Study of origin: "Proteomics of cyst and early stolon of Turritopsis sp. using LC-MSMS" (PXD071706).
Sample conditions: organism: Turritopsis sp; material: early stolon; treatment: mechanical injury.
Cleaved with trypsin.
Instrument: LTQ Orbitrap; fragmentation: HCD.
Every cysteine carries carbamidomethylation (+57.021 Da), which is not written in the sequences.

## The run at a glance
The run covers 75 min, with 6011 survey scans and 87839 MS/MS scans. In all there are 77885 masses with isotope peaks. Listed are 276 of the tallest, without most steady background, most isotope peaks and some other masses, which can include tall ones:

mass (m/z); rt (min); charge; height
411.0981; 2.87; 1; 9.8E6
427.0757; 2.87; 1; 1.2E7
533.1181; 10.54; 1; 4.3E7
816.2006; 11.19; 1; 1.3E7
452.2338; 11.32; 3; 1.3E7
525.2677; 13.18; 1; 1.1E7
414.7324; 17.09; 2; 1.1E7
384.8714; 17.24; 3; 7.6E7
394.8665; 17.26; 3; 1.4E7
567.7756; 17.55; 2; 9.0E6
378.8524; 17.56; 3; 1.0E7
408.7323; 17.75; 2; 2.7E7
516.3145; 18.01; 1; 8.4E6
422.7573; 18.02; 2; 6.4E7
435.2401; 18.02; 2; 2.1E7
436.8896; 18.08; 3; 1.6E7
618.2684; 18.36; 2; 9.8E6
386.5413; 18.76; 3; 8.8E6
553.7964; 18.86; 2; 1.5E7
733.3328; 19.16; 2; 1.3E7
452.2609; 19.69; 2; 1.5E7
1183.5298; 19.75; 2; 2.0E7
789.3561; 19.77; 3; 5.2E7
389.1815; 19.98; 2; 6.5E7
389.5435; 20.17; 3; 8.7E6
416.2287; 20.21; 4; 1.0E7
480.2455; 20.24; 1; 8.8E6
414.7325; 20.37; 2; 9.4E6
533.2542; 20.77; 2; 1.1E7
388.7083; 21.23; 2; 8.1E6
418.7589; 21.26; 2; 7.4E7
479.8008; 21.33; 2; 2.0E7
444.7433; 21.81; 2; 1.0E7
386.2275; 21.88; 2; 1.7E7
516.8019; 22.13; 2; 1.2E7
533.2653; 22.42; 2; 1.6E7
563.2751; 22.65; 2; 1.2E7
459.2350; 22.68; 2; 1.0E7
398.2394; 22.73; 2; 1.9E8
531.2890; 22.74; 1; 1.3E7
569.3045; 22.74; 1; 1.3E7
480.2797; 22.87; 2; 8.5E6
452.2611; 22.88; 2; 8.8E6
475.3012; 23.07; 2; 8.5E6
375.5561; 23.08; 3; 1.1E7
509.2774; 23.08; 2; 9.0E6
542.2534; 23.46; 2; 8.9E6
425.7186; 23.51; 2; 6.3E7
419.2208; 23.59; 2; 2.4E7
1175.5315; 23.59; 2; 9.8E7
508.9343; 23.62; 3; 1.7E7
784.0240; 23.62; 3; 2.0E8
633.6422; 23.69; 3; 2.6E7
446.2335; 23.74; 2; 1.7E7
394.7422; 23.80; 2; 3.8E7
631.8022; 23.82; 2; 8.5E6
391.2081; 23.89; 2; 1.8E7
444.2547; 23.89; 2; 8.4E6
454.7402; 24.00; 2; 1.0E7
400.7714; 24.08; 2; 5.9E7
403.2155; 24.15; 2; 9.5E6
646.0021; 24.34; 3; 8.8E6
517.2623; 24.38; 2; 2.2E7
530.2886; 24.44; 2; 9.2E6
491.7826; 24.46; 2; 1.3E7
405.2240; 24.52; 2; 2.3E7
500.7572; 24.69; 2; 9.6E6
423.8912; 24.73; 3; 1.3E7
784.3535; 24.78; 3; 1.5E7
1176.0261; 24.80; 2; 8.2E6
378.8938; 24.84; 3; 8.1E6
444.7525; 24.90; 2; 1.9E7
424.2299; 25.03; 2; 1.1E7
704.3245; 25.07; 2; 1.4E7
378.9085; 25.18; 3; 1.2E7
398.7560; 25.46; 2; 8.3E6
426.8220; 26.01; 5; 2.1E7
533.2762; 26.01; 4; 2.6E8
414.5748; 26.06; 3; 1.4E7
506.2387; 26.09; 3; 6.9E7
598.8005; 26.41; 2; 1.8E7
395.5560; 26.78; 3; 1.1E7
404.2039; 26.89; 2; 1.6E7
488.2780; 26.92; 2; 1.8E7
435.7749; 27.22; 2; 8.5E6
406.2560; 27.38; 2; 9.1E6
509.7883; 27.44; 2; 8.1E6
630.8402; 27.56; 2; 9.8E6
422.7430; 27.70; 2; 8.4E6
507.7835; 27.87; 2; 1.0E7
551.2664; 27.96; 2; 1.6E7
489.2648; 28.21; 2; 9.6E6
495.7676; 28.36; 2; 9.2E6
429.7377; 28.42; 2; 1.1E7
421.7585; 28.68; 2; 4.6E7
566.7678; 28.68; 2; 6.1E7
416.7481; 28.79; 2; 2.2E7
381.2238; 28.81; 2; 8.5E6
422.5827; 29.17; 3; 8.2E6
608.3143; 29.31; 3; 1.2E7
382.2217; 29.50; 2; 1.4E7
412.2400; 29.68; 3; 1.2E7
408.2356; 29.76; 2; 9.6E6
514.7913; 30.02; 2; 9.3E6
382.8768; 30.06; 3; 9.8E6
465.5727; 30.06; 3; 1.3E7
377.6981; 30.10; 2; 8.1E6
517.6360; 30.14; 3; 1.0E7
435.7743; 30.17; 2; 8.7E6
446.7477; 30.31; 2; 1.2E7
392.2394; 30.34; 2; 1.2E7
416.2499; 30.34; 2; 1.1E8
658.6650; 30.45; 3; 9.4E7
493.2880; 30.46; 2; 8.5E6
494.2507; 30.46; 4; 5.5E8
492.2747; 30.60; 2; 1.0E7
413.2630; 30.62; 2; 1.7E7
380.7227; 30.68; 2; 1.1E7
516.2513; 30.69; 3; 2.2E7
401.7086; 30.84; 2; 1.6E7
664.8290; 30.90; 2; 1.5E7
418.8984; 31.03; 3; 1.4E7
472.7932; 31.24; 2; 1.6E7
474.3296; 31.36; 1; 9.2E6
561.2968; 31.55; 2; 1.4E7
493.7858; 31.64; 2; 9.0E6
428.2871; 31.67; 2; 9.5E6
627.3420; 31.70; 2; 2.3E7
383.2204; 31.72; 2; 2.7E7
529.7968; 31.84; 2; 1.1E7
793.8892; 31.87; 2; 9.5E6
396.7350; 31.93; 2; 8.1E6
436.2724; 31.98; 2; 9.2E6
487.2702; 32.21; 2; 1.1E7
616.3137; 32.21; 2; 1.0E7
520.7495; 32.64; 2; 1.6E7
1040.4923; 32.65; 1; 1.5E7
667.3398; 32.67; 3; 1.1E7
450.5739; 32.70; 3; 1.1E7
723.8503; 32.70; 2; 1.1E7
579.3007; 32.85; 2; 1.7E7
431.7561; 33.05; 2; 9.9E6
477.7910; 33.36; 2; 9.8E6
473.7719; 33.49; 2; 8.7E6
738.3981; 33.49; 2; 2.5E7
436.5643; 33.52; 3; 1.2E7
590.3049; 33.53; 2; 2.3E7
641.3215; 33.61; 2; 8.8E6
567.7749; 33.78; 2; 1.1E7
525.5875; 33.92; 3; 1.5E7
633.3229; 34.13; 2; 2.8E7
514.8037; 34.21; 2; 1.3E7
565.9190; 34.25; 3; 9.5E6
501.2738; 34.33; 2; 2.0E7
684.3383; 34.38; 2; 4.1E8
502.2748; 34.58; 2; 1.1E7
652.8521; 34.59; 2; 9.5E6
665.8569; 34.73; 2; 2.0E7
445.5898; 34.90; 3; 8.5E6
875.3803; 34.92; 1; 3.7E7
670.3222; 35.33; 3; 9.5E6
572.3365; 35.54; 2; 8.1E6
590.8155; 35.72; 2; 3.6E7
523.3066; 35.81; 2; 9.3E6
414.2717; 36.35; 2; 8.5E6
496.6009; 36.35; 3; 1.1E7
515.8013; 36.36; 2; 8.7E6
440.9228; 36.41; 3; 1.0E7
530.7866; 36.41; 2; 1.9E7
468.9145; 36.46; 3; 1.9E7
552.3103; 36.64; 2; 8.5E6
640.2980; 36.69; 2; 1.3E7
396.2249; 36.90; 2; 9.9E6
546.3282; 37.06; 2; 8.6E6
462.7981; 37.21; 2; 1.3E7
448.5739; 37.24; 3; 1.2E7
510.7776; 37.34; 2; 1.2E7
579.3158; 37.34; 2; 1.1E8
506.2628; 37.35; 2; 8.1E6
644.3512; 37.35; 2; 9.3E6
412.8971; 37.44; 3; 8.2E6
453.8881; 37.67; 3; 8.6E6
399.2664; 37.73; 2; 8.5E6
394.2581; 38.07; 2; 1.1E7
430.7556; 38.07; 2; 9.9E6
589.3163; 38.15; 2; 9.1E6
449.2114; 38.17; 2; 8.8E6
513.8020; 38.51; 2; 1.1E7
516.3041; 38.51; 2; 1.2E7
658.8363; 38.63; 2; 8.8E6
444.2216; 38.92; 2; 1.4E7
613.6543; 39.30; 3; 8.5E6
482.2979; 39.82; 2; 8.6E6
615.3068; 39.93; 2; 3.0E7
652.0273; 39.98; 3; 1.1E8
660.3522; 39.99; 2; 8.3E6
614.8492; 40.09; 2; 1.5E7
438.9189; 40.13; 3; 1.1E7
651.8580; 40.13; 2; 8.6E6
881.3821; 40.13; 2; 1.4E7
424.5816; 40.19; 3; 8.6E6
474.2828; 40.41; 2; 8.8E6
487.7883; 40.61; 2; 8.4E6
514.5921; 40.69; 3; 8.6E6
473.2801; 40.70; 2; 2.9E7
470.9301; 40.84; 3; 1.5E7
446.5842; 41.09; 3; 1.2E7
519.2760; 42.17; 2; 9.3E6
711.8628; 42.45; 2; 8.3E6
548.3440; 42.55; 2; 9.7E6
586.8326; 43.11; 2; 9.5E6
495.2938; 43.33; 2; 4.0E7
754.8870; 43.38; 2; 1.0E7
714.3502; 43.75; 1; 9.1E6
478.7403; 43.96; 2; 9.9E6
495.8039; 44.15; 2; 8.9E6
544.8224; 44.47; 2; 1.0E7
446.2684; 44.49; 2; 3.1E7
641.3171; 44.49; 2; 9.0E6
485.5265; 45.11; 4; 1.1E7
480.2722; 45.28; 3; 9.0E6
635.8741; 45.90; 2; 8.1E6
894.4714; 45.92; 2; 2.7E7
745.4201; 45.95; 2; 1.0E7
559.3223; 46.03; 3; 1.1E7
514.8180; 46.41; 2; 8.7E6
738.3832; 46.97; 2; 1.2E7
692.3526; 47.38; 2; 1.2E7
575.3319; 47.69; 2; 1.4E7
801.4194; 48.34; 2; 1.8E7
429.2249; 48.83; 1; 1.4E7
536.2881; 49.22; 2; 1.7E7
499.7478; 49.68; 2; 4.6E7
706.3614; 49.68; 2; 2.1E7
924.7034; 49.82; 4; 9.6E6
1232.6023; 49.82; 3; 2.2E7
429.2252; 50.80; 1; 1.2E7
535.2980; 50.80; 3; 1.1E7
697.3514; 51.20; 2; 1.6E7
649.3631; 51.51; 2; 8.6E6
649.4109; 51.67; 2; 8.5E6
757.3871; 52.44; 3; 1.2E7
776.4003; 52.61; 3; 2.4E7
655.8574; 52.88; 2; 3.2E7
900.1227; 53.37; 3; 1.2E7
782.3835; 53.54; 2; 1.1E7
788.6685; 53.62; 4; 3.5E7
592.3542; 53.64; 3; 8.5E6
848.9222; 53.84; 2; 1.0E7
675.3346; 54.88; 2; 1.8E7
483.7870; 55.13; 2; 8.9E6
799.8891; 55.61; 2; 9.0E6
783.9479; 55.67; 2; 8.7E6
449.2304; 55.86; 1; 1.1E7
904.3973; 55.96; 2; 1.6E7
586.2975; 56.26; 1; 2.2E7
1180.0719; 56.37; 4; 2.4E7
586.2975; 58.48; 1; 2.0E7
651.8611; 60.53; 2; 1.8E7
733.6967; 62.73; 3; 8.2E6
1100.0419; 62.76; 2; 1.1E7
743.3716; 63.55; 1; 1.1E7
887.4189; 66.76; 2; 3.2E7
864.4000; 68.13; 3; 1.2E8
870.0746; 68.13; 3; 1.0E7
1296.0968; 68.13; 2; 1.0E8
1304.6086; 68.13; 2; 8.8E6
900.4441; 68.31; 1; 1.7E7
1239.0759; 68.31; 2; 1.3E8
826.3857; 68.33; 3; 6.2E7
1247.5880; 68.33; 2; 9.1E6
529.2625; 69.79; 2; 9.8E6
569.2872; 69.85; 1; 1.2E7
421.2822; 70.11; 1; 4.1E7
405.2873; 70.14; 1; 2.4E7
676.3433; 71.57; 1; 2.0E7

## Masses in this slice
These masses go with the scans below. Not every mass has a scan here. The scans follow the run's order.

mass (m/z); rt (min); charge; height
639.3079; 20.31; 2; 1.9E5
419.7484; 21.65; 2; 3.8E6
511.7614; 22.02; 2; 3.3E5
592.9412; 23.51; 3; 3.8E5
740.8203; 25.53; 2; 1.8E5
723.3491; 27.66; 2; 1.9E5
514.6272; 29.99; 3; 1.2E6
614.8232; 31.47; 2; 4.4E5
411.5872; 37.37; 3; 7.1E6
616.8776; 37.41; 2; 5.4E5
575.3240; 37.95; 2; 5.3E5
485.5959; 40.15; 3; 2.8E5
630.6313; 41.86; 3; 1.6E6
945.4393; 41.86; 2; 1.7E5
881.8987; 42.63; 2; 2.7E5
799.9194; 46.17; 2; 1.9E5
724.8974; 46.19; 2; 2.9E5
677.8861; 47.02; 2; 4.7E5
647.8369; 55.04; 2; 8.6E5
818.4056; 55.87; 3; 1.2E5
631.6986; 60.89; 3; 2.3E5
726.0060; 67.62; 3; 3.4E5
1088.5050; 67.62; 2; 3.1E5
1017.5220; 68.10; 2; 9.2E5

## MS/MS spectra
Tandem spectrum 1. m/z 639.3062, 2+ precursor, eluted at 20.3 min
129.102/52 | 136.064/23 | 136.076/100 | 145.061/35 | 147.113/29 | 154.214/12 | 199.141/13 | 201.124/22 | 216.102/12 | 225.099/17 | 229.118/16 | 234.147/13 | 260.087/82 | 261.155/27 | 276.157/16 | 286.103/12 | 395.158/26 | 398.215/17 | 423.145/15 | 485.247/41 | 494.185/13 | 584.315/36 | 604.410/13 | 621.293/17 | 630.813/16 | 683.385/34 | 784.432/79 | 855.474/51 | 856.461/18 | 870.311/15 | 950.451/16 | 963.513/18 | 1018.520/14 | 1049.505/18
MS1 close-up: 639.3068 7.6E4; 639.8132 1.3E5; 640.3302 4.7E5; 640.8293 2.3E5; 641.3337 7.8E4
Interpretation: SGDYATVVSHNK [0.99]
Ion assignments:
136.08  Y immonium
260.09  b3
784.43  y7
129.10  y1-H2O
855.47  y8
485.25  y4
584.32  y5
145.06  b2
683.39  y6
147.11  y1
261.16  y2
395.16  a4
201.12  int. TV
398.22  y3
225.10  int. SH
423.15  b4
1018.52  y9
494.19  b5

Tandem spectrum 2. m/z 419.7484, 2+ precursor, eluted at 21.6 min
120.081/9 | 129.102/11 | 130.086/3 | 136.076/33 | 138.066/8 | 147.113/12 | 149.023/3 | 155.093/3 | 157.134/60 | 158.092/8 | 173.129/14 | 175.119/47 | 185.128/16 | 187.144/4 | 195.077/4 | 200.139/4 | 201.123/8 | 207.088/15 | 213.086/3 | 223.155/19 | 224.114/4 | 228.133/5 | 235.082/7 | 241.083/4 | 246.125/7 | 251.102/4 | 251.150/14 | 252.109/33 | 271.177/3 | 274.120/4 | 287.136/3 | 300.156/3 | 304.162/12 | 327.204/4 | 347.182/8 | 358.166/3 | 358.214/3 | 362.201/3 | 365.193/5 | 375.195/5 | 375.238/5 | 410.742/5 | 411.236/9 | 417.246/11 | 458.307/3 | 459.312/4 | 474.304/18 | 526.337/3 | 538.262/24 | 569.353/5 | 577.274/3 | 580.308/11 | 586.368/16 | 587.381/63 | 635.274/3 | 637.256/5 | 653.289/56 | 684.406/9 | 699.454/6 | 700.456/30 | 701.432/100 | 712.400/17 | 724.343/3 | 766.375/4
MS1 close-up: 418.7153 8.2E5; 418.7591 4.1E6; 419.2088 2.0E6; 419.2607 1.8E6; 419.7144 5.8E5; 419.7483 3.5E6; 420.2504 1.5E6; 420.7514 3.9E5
Interpretation: HNIVISR [0.50]; else HNLVSLR [0.35]
More than one peptide fits the precursor and some of the fragments.
Ion assignments for the leading candidate:
701.43  y6
587.38  y5
175.12  y1
252.11  b2
474.30  y4
411.24  precursor-NH3^2
684.41  y6-NH3
158.09  y1-NH3
347.18  b3-H2O
235.08  b2-NH3
375.24  y3
410.74  precursor-H2O^2
365.19  b3
327.20  int. NIV
224.11  a2

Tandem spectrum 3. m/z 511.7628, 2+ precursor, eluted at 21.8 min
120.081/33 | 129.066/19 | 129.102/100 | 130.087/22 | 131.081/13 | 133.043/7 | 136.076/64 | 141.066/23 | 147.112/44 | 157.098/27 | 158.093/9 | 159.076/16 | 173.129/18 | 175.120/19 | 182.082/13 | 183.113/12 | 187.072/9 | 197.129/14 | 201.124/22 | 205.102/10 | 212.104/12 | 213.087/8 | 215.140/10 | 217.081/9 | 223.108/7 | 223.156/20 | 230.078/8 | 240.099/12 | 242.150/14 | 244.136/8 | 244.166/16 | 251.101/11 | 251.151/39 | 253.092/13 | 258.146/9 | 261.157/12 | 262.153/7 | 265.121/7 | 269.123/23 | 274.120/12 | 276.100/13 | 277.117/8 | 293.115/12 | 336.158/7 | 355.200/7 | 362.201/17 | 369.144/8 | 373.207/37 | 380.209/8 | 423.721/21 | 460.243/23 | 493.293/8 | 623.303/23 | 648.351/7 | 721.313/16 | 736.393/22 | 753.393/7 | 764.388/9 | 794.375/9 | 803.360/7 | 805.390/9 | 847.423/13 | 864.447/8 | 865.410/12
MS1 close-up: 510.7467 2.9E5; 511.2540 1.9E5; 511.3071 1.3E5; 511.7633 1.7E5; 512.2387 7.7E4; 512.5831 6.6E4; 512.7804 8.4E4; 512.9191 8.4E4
Interpretation: GTQIYSPEK [0.95]
Ion assignments:
129.10  y1-H2O
136.08  Y immonium
147.11  y1
373.21  y3
141.07  b2-H2O
623.30  y5
269.12  b3-H2O
460.24  y4
130.09  y1-NH3
736.39  y6
423.72  y7-H2O^2
159.08  b2
847.42  y7-NH3
131.08  a2
258.15  y2-H2O
864.45  y7
355.20  y3-H2O

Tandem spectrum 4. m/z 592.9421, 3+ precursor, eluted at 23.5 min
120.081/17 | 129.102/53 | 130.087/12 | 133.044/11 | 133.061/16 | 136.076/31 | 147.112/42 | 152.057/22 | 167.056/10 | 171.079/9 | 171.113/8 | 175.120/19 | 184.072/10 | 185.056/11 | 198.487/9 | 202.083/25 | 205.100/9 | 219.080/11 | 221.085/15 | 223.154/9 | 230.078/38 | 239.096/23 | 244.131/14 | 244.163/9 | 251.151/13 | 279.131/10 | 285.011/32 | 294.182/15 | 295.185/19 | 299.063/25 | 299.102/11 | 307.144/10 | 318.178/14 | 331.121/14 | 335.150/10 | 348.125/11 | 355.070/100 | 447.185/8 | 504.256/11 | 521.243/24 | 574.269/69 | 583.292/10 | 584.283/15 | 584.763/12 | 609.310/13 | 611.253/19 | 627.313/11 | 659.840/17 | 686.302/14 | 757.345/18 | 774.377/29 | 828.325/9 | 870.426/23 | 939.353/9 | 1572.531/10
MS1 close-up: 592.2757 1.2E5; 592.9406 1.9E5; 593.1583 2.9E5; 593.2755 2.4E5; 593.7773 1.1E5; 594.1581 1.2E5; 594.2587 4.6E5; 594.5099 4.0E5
Interpretation: NDGGDTPLHLACAHGNK [0.99]
Ion assignments:
129.10  y1-H2O
147.11  y1
230.08  b2
774.38  y15^2
202.08  a2
870.43  y8
757.35  y7
659.84  y12^2
244.13  y2-NH3
686.30  y6
318.18  y3
609.31  y11^2
130.09  y1-NH3
133.04  C(cam) immonium

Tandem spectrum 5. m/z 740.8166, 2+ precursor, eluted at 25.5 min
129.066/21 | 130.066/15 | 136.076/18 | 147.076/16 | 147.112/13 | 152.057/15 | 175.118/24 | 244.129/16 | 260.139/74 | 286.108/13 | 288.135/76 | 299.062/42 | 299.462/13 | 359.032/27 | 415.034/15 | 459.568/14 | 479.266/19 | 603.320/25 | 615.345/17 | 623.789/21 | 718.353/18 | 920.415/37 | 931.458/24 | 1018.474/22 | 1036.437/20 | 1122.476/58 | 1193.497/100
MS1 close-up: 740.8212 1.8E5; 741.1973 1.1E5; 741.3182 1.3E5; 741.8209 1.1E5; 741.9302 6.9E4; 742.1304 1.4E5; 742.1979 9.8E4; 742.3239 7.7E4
Interpretation: unidentified

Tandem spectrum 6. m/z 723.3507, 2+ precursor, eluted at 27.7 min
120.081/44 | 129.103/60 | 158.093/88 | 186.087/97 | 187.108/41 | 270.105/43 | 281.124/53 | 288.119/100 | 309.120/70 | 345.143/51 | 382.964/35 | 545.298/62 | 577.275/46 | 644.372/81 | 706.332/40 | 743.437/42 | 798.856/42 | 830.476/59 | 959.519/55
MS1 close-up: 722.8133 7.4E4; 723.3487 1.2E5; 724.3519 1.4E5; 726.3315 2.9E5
Interpretation: NAGDEESVVANNVK [0.90]
Ion assignments:
186.09  b2
158.09  a2
644.37  y6
545.30  y5
129.10  y1-H2O
830.48  y8
959.52  y9
743.44  y7
187.11  int. SV

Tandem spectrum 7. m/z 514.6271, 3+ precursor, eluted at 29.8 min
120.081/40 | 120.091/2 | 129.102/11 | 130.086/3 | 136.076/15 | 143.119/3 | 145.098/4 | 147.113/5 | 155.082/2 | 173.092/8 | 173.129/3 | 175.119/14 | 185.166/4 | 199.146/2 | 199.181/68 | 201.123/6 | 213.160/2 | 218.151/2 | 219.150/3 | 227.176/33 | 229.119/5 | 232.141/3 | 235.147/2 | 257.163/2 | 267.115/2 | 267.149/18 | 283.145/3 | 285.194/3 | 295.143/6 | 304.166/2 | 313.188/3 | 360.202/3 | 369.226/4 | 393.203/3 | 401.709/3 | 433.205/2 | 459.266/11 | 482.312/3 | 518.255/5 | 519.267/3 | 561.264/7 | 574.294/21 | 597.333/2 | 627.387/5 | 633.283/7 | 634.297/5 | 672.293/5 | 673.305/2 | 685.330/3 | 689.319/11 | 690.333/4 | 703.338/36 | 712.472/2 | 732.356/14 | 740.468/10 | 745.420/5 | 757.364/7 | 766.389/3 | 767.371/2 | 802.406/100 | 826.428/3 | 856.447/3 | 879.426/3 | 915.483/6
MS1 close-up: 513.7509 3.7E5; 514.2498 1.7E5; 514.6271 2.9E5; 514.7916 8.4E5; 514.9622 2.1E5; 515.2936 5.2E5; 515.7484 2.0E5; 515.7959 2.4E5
Interpretation: unknown

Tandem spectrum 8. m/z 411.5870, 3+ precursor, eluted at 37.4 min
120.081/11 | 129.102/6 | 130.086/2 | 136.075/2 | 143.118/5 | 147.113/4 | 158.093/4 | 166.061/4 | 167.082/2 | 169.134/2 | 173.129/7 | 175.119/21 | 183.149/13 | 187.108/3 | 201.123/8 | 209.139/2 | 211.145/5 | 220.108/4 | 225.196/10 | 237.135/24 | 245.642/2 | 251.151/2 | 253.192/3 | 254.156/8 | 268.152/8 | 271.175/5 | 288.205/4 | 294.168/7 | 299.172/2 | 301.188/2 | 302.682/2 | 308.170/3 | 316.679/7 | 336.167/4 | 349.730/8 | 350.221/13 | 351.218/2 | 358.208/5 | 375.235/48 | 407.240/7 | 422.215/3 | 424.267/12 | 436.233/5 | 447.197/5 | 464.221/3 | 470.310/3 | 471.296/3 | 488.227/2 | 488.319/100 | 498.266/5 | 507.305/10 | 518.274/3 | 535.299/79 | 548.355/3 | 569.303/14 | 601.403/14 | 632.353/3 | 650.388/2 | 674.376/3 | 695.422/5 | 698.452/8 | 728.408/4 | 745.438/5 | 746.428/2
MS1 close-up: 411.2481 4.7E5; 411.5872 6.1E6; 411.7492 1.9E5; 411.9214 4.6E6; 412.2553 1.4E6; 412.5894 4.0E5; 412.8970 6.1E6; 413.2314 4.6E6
Interpretation: VHIGQPLISIR [0.99]
Ion assignments:
488.32  y4
535.30  b5
375.24  y3
237.14  b2
175.12  y1
601.40  y5
183.15  int. PL-CO
350.22  b3
507.31  a5
698.45  y6
268.15  b5^2
349.73  y6^2
201.12  int. IS
173.13  int. IS-CO
407.24  b4
316.68  b6^2
271.18  y2-NH3
211.15  int. PL
436.23  int. HIGQ
745.44  b7
358.21  y3-NH3
158.09  y1-NH3
288.21  y2
728.41  b7-NH3
470.31  y4-H2O
471.30  y4-NH3
518.27  b5-NH3
308.17  b6-NH3^2
632.35  b6
209.14  a2
251.15  int. HI
299.17  int. IGQ

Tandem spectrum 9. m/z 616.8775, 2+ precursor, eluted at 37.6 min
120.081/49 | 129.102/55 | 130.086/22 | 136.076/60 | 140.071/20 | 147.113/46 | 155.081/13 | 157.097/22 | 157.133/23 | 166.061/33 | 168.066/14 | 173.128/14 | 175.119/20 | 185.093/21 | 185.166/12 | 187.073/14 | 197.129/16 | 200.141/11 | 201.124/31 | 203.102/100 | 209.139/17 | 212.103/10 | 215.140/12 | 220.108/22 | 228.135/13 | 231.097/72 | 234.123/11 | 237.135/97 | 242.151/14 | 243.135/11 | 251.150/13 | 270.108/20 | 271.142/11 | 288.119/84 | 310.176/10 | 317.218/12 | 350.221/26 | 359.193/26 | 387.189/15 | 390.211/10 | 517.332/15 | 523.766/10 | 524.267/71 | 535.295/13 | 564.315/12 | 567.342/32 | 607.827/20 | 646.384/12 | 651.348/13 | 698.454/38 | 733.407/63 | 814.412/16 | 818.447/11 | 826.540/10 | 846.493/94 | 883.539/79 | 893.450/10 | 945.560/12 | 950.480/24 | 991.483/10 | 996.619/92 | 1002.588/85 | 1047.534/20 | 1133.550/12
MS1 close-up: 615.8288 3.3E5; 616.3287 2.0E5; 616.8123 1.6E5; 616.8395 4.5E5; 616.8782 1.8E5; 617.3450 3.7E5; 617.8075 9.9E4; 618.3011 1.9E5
Same neutral mass as scan 8, in a different charge state and at about the same time. Shared peaks include scan 8's b2, b3, b5, y1 and y6.
Interpretation: VHIGQPLISIR [0.99]
Ion assignments:
237.14  b2
996.62  y9
883.54  y8
698.45  y6
567.34  y10^2
350.22  b3
175.12  y1
209.14  a2
535.30  b5
945.56  b9

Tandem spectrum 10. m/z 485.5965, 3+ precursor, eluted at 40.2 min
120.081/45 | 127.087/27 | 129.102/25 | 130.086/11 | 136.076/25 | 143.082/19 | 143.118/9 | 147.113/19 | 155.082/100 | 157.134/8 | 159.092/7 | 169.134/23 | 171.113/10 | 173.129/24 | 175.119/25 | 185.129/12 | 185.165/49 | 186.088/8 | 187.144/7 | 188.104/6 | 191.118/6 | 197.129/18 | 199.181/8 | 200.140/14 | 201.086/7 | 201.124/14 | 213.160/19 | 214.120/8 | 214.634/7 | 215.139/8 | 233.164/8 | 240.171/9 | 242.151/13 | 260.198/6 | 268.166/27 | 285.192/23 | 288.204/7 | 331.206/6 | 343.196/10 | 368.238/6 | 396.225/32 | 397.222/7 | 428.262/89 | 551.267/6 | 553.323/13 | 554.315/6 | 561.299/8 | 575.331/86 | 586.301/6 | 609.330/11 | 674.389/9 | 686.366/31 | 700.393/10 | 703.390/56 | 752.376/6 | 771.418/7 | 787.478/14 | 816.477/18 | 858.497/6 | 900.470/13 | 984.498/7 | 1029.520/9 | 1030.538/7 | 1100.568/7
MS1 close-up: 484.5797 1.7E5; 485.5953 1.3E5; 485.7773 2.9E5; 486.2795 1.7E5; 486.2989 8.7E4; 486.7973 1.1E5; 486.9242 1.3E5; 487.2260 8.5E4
Interpretation: LVAAAEEAFGHIAR [0.99]
Ion assignments:
185.17  a2
120.08  F immonium
175.12  y1
213.16  b2
553.32  y5
900.47  y8
700.39  y6
1029.52  y9
1100.57  y10
771.42  y7
586.30  y11^2

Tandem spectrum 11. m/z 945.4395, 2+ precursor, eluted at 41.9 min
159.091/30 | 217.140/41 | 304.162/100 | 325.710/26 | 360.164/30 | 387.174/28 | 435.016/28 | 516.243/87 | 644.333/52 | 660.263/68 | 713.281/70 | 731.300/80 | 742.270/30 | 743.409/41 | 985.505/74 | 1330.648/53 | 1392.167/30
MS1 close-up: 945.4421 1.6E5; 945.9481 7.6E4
Interpretation: MLDAEDMVNQVKPDER [0.90]
Ion assignments:
304.16  y2
516.24  y4
985.51  y8
1330.65  y11
644.33  y5
743.41  y6
217.14  a2
360.16  b3

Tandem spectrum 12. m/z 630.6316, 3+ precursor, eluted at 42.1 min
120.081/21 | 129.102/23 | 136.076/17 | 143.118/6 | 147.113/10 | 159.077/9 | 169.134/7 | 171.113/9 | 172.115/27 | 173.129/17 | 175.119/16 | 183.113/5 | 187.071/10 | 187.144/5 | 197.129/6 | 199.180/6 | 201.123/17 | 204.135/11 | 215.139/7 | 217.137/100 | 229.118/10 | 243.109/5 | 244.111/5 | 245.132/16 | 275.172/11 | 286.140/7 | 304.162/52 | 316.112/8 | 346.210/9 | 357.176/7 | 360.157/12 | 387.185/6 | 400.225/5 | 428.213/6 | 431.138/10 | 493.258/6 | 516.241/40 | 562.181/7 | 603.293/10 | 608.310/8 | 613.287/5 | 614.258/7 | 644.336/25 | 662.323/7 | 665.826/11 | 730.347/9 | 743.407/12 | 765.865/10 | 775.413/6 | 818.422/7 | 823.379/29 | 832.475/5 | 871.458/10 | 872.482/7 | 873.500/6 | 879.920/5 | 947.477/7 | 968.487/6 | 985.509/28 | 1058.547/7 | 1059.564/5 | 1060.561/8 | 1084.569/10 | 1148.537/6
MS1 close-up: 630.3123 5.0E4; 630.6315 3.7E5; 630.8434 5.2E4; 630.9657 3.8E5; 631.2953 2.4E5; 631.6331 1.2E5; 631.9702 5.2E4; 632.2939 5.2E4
Same neutral mass as scan 11, at another charge and at about the same time. The peaks in common include scan 11's b3, y2, y4, y5, y6 and y8.
Interpretation: MLDAEDMVNQVKPDER [0.99]
Ion assignments:
217.14  a2
304.16  y2
516.24  y4
823.38  y14^2
985.51  y8
644.34  y5
201.12  int. LD-CO
175.12  y1
245.13  b2
743.41  y6
360.16  b3
665.83  y11^2
431.14  int. DAED
765.87  y13^2
1084.57  y9
187.07  int. DA
229.12  int. LD
871.46  y7
730.35  y12^2
159.08  int. DA-CO
316.11  int. DAE
608.31  y10^2
968.49  y8-NH3
493.26  y8^2
243.11  int. NQ
879.92  y15^2

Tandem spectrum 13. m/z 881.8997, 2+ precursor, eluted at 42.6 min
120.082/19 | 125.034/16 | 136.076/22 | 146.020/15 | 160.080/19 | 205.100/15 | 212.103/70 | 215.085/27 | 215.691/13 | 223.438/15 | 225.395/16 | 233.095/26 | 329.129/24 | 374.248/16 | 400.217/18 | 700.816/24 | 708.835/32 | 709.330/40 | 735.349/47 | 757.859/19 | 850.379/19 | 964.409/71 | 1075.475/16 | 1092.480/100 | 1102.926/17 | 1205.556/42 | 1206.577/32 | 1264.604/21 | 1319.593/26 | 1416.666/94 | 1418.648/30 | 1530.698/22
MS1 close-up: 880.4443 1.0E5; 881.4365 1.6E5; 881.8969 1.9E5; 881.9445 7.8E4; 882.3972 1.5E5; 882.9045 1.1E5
Interpretation: MTNPNIQNDFSYYR [0.99]
Ion assignments:
1092.48  y8
1416.67  y11
964.41  y7
212.10  int. NP
735.35  y5
1205.56  y9
709.33  y11^2 13C
708.84  y11^2
215.09  b2-H2O
233.10  b2
1319.59  y10
329.13  b3-H2O
1530.70  y12
136.08  Y immonium
850.38  y6
120.08  F immonium
205.10  a2

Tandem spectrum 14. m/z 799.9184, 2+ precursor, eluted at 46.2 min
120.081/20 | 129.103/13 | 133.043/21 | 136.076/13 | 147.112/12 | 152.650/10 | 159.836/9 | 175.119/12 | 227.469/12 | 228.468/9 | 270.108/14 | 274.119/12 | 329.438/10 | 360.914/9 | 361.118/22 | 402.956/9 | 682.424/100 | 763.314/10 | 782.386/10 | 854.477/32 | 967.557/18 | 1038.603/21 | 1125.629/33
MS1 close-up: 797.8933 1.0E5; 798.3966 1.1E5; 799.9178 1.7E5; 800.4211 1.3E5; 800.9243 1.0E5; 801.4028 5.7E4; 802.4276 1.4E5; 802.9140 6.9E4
Interpretation: AECLSAIGDPSPLIR [0.99]
Ion assignments:
682.42  y6
1125.63  y11
854.48  y8
361.12  b3
133.04  C(cam) immonium
1038.60  y10
967.56  y9
270.11  int. GDP
175.12  y1

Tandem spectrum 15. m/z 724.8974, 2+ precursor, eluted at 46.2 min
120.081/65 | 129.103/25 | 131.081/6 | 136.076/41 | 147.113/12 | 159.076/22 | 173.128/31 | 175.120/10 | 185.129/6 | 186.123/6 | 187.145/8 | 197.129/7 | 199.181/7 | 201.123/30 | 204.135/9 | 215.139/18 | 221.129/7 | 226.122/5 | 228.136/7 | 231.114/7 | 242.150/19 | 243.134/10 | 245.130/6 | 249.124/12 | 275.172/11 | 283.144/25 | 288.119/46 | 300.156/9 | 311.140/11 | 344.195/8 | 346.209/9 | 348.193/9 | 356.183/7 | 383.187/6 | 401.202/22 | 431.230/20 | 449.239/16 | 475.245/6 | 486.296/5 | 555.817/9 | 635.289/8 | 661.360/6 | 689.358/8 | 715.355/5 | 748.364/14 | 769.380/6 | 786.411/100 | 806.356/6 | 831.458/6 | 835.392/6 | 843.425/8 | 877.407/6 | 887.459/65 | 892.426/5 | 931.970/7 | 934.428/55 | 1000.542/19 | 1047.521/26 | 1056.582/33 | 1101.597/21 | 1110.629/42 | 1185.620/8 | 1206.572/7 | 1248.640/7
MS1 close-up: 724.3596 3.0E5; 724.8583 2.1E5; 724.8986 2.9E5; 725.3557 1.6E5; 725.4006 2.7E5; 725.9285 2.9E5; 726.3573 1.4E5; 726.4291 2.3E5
Interpretation: SIFTITPGSEQIR [0.99]
Ion assignments:
786.41  y7
887.46  y8
120.08  F immonium
173.13  a2
201.12  b2
1101.60  y10
431.23  b4-H2O
1000.54  y9
449.24  b4
175.12  y1
348.19  b3
689.36  y6
769.38  y7-NH3

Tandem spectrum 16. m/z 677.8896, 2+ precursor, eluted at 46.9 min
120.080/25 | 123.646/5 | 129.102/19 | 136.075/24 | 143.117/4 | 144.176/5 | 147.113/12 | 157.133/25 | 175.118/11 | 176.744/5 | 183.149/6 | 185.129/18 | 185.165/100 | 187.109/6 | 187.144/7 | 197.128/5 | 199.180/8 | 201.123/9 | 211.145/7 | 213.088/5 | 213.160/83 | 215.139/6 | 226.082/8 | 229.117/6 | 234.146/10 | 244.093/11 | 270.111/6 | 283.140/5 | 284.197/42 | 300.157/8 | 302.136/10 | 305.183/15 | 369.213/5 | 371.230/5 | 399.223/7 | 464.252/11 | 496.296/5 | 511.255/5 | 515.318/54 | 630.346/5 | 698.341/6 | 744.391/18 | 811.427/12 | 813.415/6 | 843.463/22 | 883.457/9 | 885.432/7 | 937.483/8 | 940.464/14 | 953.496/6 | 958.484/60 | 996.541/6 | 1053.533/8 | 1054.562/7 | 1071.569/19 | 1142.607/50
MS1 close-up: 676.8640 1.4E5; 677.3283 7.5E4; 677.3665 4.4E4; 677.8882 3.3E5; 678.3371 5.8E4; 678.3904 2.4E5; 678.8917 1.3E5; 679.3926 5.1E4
Interpretation: VIAIDVNDPLASK [0.90]
Ion assignments:
185.17  a2
213.16  b2
958.48  y9
515.32  y5
1142.61  y11
284.20  b3
157.13  int. IA-CO
843.46  y8
1071.57  y10
129.10  y1-H2O
744.39  y7
185.13  int. IA
305.18  y3
147.11  y1
234.15  y2
201.12  int. ID-CO
300.16  int. AID
211.15  int. PL
399.22  int. AIDV
183.15  int. PL-CO
229.12  int. ID
630.35  y6
213.09  int. DP
369.21  int. PLAS

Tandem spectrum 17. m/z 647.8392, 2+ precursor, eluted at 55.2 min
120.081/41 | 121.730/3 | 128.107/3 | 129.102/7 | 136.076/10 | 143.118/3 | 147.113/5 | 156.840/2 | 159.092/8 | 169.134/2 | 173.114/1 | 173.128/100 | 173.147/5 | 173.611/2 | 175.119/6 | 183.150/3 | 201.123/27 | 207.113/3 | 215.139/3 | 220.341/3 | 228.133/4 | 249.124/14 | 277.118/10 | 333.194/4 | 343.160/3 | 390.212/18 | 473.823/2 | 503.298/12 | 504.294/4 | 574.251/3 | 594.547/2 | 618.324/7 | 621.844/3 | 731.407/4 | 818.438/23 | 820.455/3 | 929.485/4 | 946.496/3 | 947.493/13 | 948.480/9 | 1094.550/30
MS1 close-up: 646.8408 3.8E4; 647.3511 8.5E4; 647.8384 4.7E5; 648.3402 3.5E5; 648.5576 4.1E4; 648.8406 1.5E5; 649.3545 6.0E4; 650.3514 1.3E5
Interpretation: TVFESLDIGWK [0.99]
Ion assignments:
173.13  a2
120.08  F immonium
1094.55  y9
201.12  b2
818.44  y7
390.21  y3
249.12  int. FE-CO
503.30  y4
277.12  int. FE
159.09  W immonium
129.10  y1-H2O
618.32  y5
147.11  y1
731.41  y6
333.19  y2

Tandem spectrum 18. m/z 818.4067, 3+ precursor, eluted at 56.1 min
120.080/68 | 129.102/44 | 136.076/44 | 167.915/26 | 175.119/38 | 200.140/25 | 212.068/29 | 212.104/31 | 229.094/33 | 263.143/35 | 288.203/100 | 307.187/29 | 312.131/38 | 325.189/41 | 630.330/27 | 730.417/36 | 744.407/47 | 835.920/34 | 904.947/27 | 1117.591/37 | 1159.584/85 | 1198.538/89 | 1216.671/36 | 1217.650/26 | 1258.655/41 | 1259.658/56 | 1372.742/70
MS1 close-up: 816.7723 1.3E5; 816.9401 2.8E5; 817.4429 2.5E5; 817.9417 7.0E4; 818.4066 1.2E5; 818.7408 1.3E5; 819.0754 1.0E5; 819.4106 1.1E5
Interpretation: NNTAMLTTFNEVNMKPIMDLR [0.90]
Ion assignments:
288.20  y2
120.08  F immonium
744.41  y6
175.12  y1
312.13  b3-H2O
1117.59  y9
1216.67  y10
229.09  b2
212.07  b2-NH3
630.33  y5-NH3
904.95  y15^2

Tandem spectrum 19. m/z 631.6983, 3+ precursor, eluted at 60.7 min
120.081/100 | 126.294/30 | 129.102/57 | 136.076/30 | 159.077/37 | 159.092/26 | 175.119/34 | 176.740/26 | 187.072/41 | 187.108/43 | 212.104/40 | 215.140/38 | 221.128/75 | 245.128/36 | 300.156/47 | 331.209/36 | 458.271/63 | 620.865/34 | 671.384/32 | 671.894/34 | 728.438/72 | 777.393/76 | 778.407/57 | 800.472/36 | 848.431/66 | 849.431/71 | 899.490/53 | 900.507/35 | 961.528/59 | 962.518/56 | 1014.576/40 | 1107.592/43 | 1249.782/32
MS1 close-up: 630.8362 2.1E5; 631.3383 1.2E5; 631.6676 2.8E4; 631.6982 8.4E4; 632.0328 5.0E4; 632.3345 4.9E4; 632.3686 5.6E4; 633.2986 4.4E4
Interpretation: GGPNIITLLDVVKDPVSR [0.90]
Ion assignments:
221.13  y4-NH3^2
458.27  y4
1014.58  y9
212.10  b3
800.47  y7
245.13  y2-NH3
175.12  y1
620.87  y11^2
671.38  y12^2

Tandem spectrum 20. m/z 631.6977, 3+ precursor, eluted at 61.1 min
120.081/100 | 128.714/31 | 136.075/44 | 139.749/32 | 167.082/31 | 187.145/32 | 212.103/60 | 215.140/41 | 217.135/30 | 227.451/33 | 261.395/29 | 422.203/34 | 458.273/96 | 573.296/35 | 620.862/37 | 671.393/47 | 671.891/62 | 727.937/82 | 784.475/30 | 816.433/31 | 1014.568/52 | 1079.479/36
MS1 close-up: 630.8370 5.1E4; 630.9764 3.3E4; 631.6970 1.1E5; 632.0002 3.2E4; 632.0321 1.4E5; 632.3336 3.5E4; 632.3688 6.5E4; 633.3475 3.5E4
Same precursor as scan 19 and at about the same time. Shared peaks include scan 19's b3, y4, y9, y11^2 and y12^2.
Interpretation: GGPNIITLLDVVKDPVSR [0.90]
Ion assignments:
458.27  y4
727.94  y13^2
671.89  y12^2 13C
212.10  b3
1014.57  y9
671.39  y12^2
215.14  int. IT
620.86  y11^2
573.30  y5
422.20  b5-NH3
187.15  int. IT-CO
784.48  y14^2

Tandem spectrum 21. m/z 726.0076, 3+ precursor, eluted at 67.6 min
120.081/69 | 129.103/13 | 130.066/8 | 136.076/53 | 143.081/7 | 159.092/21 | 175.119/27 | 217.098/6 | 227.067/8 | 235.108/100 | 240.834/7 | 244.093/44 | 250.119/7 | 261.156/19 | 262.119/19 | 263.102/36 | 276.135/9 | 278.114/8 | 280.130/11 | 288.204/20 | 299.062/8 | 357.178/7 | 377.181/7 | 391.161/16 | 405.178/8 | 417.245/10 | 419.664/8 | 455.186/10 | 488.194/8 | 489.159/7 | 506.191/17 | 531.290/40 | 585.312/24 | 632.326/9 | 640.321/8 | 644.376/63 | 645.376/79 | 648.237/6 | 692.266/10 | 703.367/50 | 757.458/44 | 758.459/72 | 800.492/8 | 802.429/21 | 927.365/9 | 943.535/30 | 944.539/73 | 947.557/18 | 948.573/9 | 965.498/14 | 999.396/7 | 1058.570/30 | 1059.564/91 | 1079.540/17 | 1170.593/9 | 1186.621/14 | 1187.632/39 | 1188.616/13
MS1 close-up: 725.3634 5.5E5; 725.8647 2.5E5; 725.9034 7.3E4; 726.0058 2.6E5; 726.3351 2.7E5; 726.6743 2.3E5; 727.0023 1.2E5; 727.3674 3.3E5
Interpretation: FNMDNFSAAVNYVAEELNK [0.90]
Ion assignments:
120.08  F immonium
136.08  Y immonium
703.37  y6
802.43  y7
262.12  b2
261.16  y2
1079.54  y9
965.50  y8
129.10  y1-H2O
632.33  y5
927.37  b8

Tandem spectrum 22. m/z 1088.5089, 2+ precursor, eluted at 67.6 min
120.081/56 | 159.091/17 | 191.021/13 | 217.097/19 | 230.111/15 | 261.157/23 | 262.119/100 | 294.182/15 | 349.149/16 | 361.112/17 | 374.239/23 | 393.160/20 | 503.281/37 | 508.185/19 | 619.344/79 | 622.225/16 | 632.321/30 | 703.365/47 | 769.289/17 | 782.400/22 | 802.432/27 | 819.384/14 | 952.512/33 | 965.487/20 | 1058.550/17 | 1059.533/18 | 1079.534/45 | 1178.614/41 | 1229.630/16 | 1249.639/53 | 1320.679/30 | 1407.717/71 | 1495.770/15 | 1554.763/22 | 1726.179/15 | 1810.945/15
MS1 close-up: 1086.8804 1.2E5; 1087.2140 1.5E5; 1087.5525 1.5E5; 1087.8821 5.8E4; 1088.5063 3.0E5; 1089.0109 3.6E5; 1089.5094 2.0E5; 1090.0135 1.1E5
Same neutral mass as scan 21, at another charge and at about the same time. Shared peaks include scan 21's b2, y2, y5, y6, y7, y8 and y9.
Interpretation: FNMDNFSAAVNYVAEELNK [0.99]
Ion assignments:
262.12  b2
1407.72  y13
120.08  F immonium
1249.64  y11
703.37  y6
1079.53  y9
1178.61  y10
503.28  y4
1320.68  y12
632.32  y5
802.43  y7
261.16  y2
374.24  y3
1554.76  y14
965.49  y8
393.16  b3
508.19  b4
769.29  b6
349.15  int. NFS
622.23  b5
230.11  int. SAA

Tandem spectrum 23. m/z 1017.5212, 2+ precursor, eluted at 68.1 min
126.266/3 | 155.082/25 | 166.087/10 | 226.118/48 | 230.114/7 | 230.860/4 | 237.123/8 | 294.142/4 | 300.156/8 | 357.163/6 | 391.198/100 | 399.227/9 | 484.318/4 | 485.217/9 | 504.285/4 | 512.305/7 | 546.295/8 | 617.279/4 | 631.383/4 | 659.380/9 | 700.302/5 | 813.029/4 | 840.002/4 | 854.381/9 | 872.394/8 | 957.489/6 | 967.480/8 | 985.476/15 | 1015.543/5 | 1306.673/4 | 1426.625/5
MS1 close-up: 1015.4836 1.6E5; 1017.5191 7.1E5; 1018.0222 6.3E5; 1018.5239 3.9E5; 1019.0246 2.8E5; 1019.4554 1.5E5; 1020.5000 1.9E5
Interpretation: VLDALFPCVQGGTTAIPGAF [0.90]
Ion assignments:
391.20  y4
226.12  int. PGA
155.08  int. PG
166.09  y1
659.38  b6
399.23  b4
485.22  int. PCVQ
237.12  y2
300.16  int. LDA
512.31  b5
357.16  int. PCV
1015.54  b9
504.29  y5
484.32  a5
294.14  y3
631.38  a6

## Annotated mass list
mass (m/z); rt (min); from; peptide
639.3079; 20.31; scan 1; SGDYATVVSHNK
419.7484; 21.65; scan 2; HNIVISR (only a guess)
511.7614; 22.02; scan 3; GTQIYSPEK
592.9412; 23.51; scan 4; NDGGDTPLHLACAHGNK
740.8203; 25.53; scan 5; unknown
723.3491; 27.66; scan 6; NAGDEESVVANNVK
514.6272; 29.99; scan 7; unknown
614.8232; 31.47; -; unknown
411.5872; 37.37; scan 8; VHIGQPLISIR
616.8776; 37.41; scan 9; VHIGQPLISIR
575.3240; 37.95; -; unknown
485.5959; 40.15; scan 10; LVAAAEEAFGHIAR
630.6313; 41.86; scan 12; MLDAEDMVNQVKPDER
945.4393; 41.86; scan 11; MLDAEDMVNQVKPDER
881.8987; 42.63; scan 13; MTNPNIQNDFSYYR
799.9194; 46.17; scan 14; AECLSAIGDPSPLIR
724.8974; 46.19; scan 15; SIFTITPGSEQIR
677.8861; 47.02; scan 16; VIAIDVNDPLASK
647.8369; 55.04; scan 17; TVFESLDIGWK
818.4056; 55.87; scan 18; NNTAMLTTFNEVNMKPIMDLR
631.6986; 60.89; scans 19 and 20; GGPNIITLLDVVKDPVSR
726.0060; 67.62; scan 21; FNMDNFSAAVNYVAEELNK
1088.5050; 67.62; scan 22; FNMDNFSAAVNYVAEELNK
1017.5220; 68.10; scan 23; VLDALFPCVQGGTTAIPGAF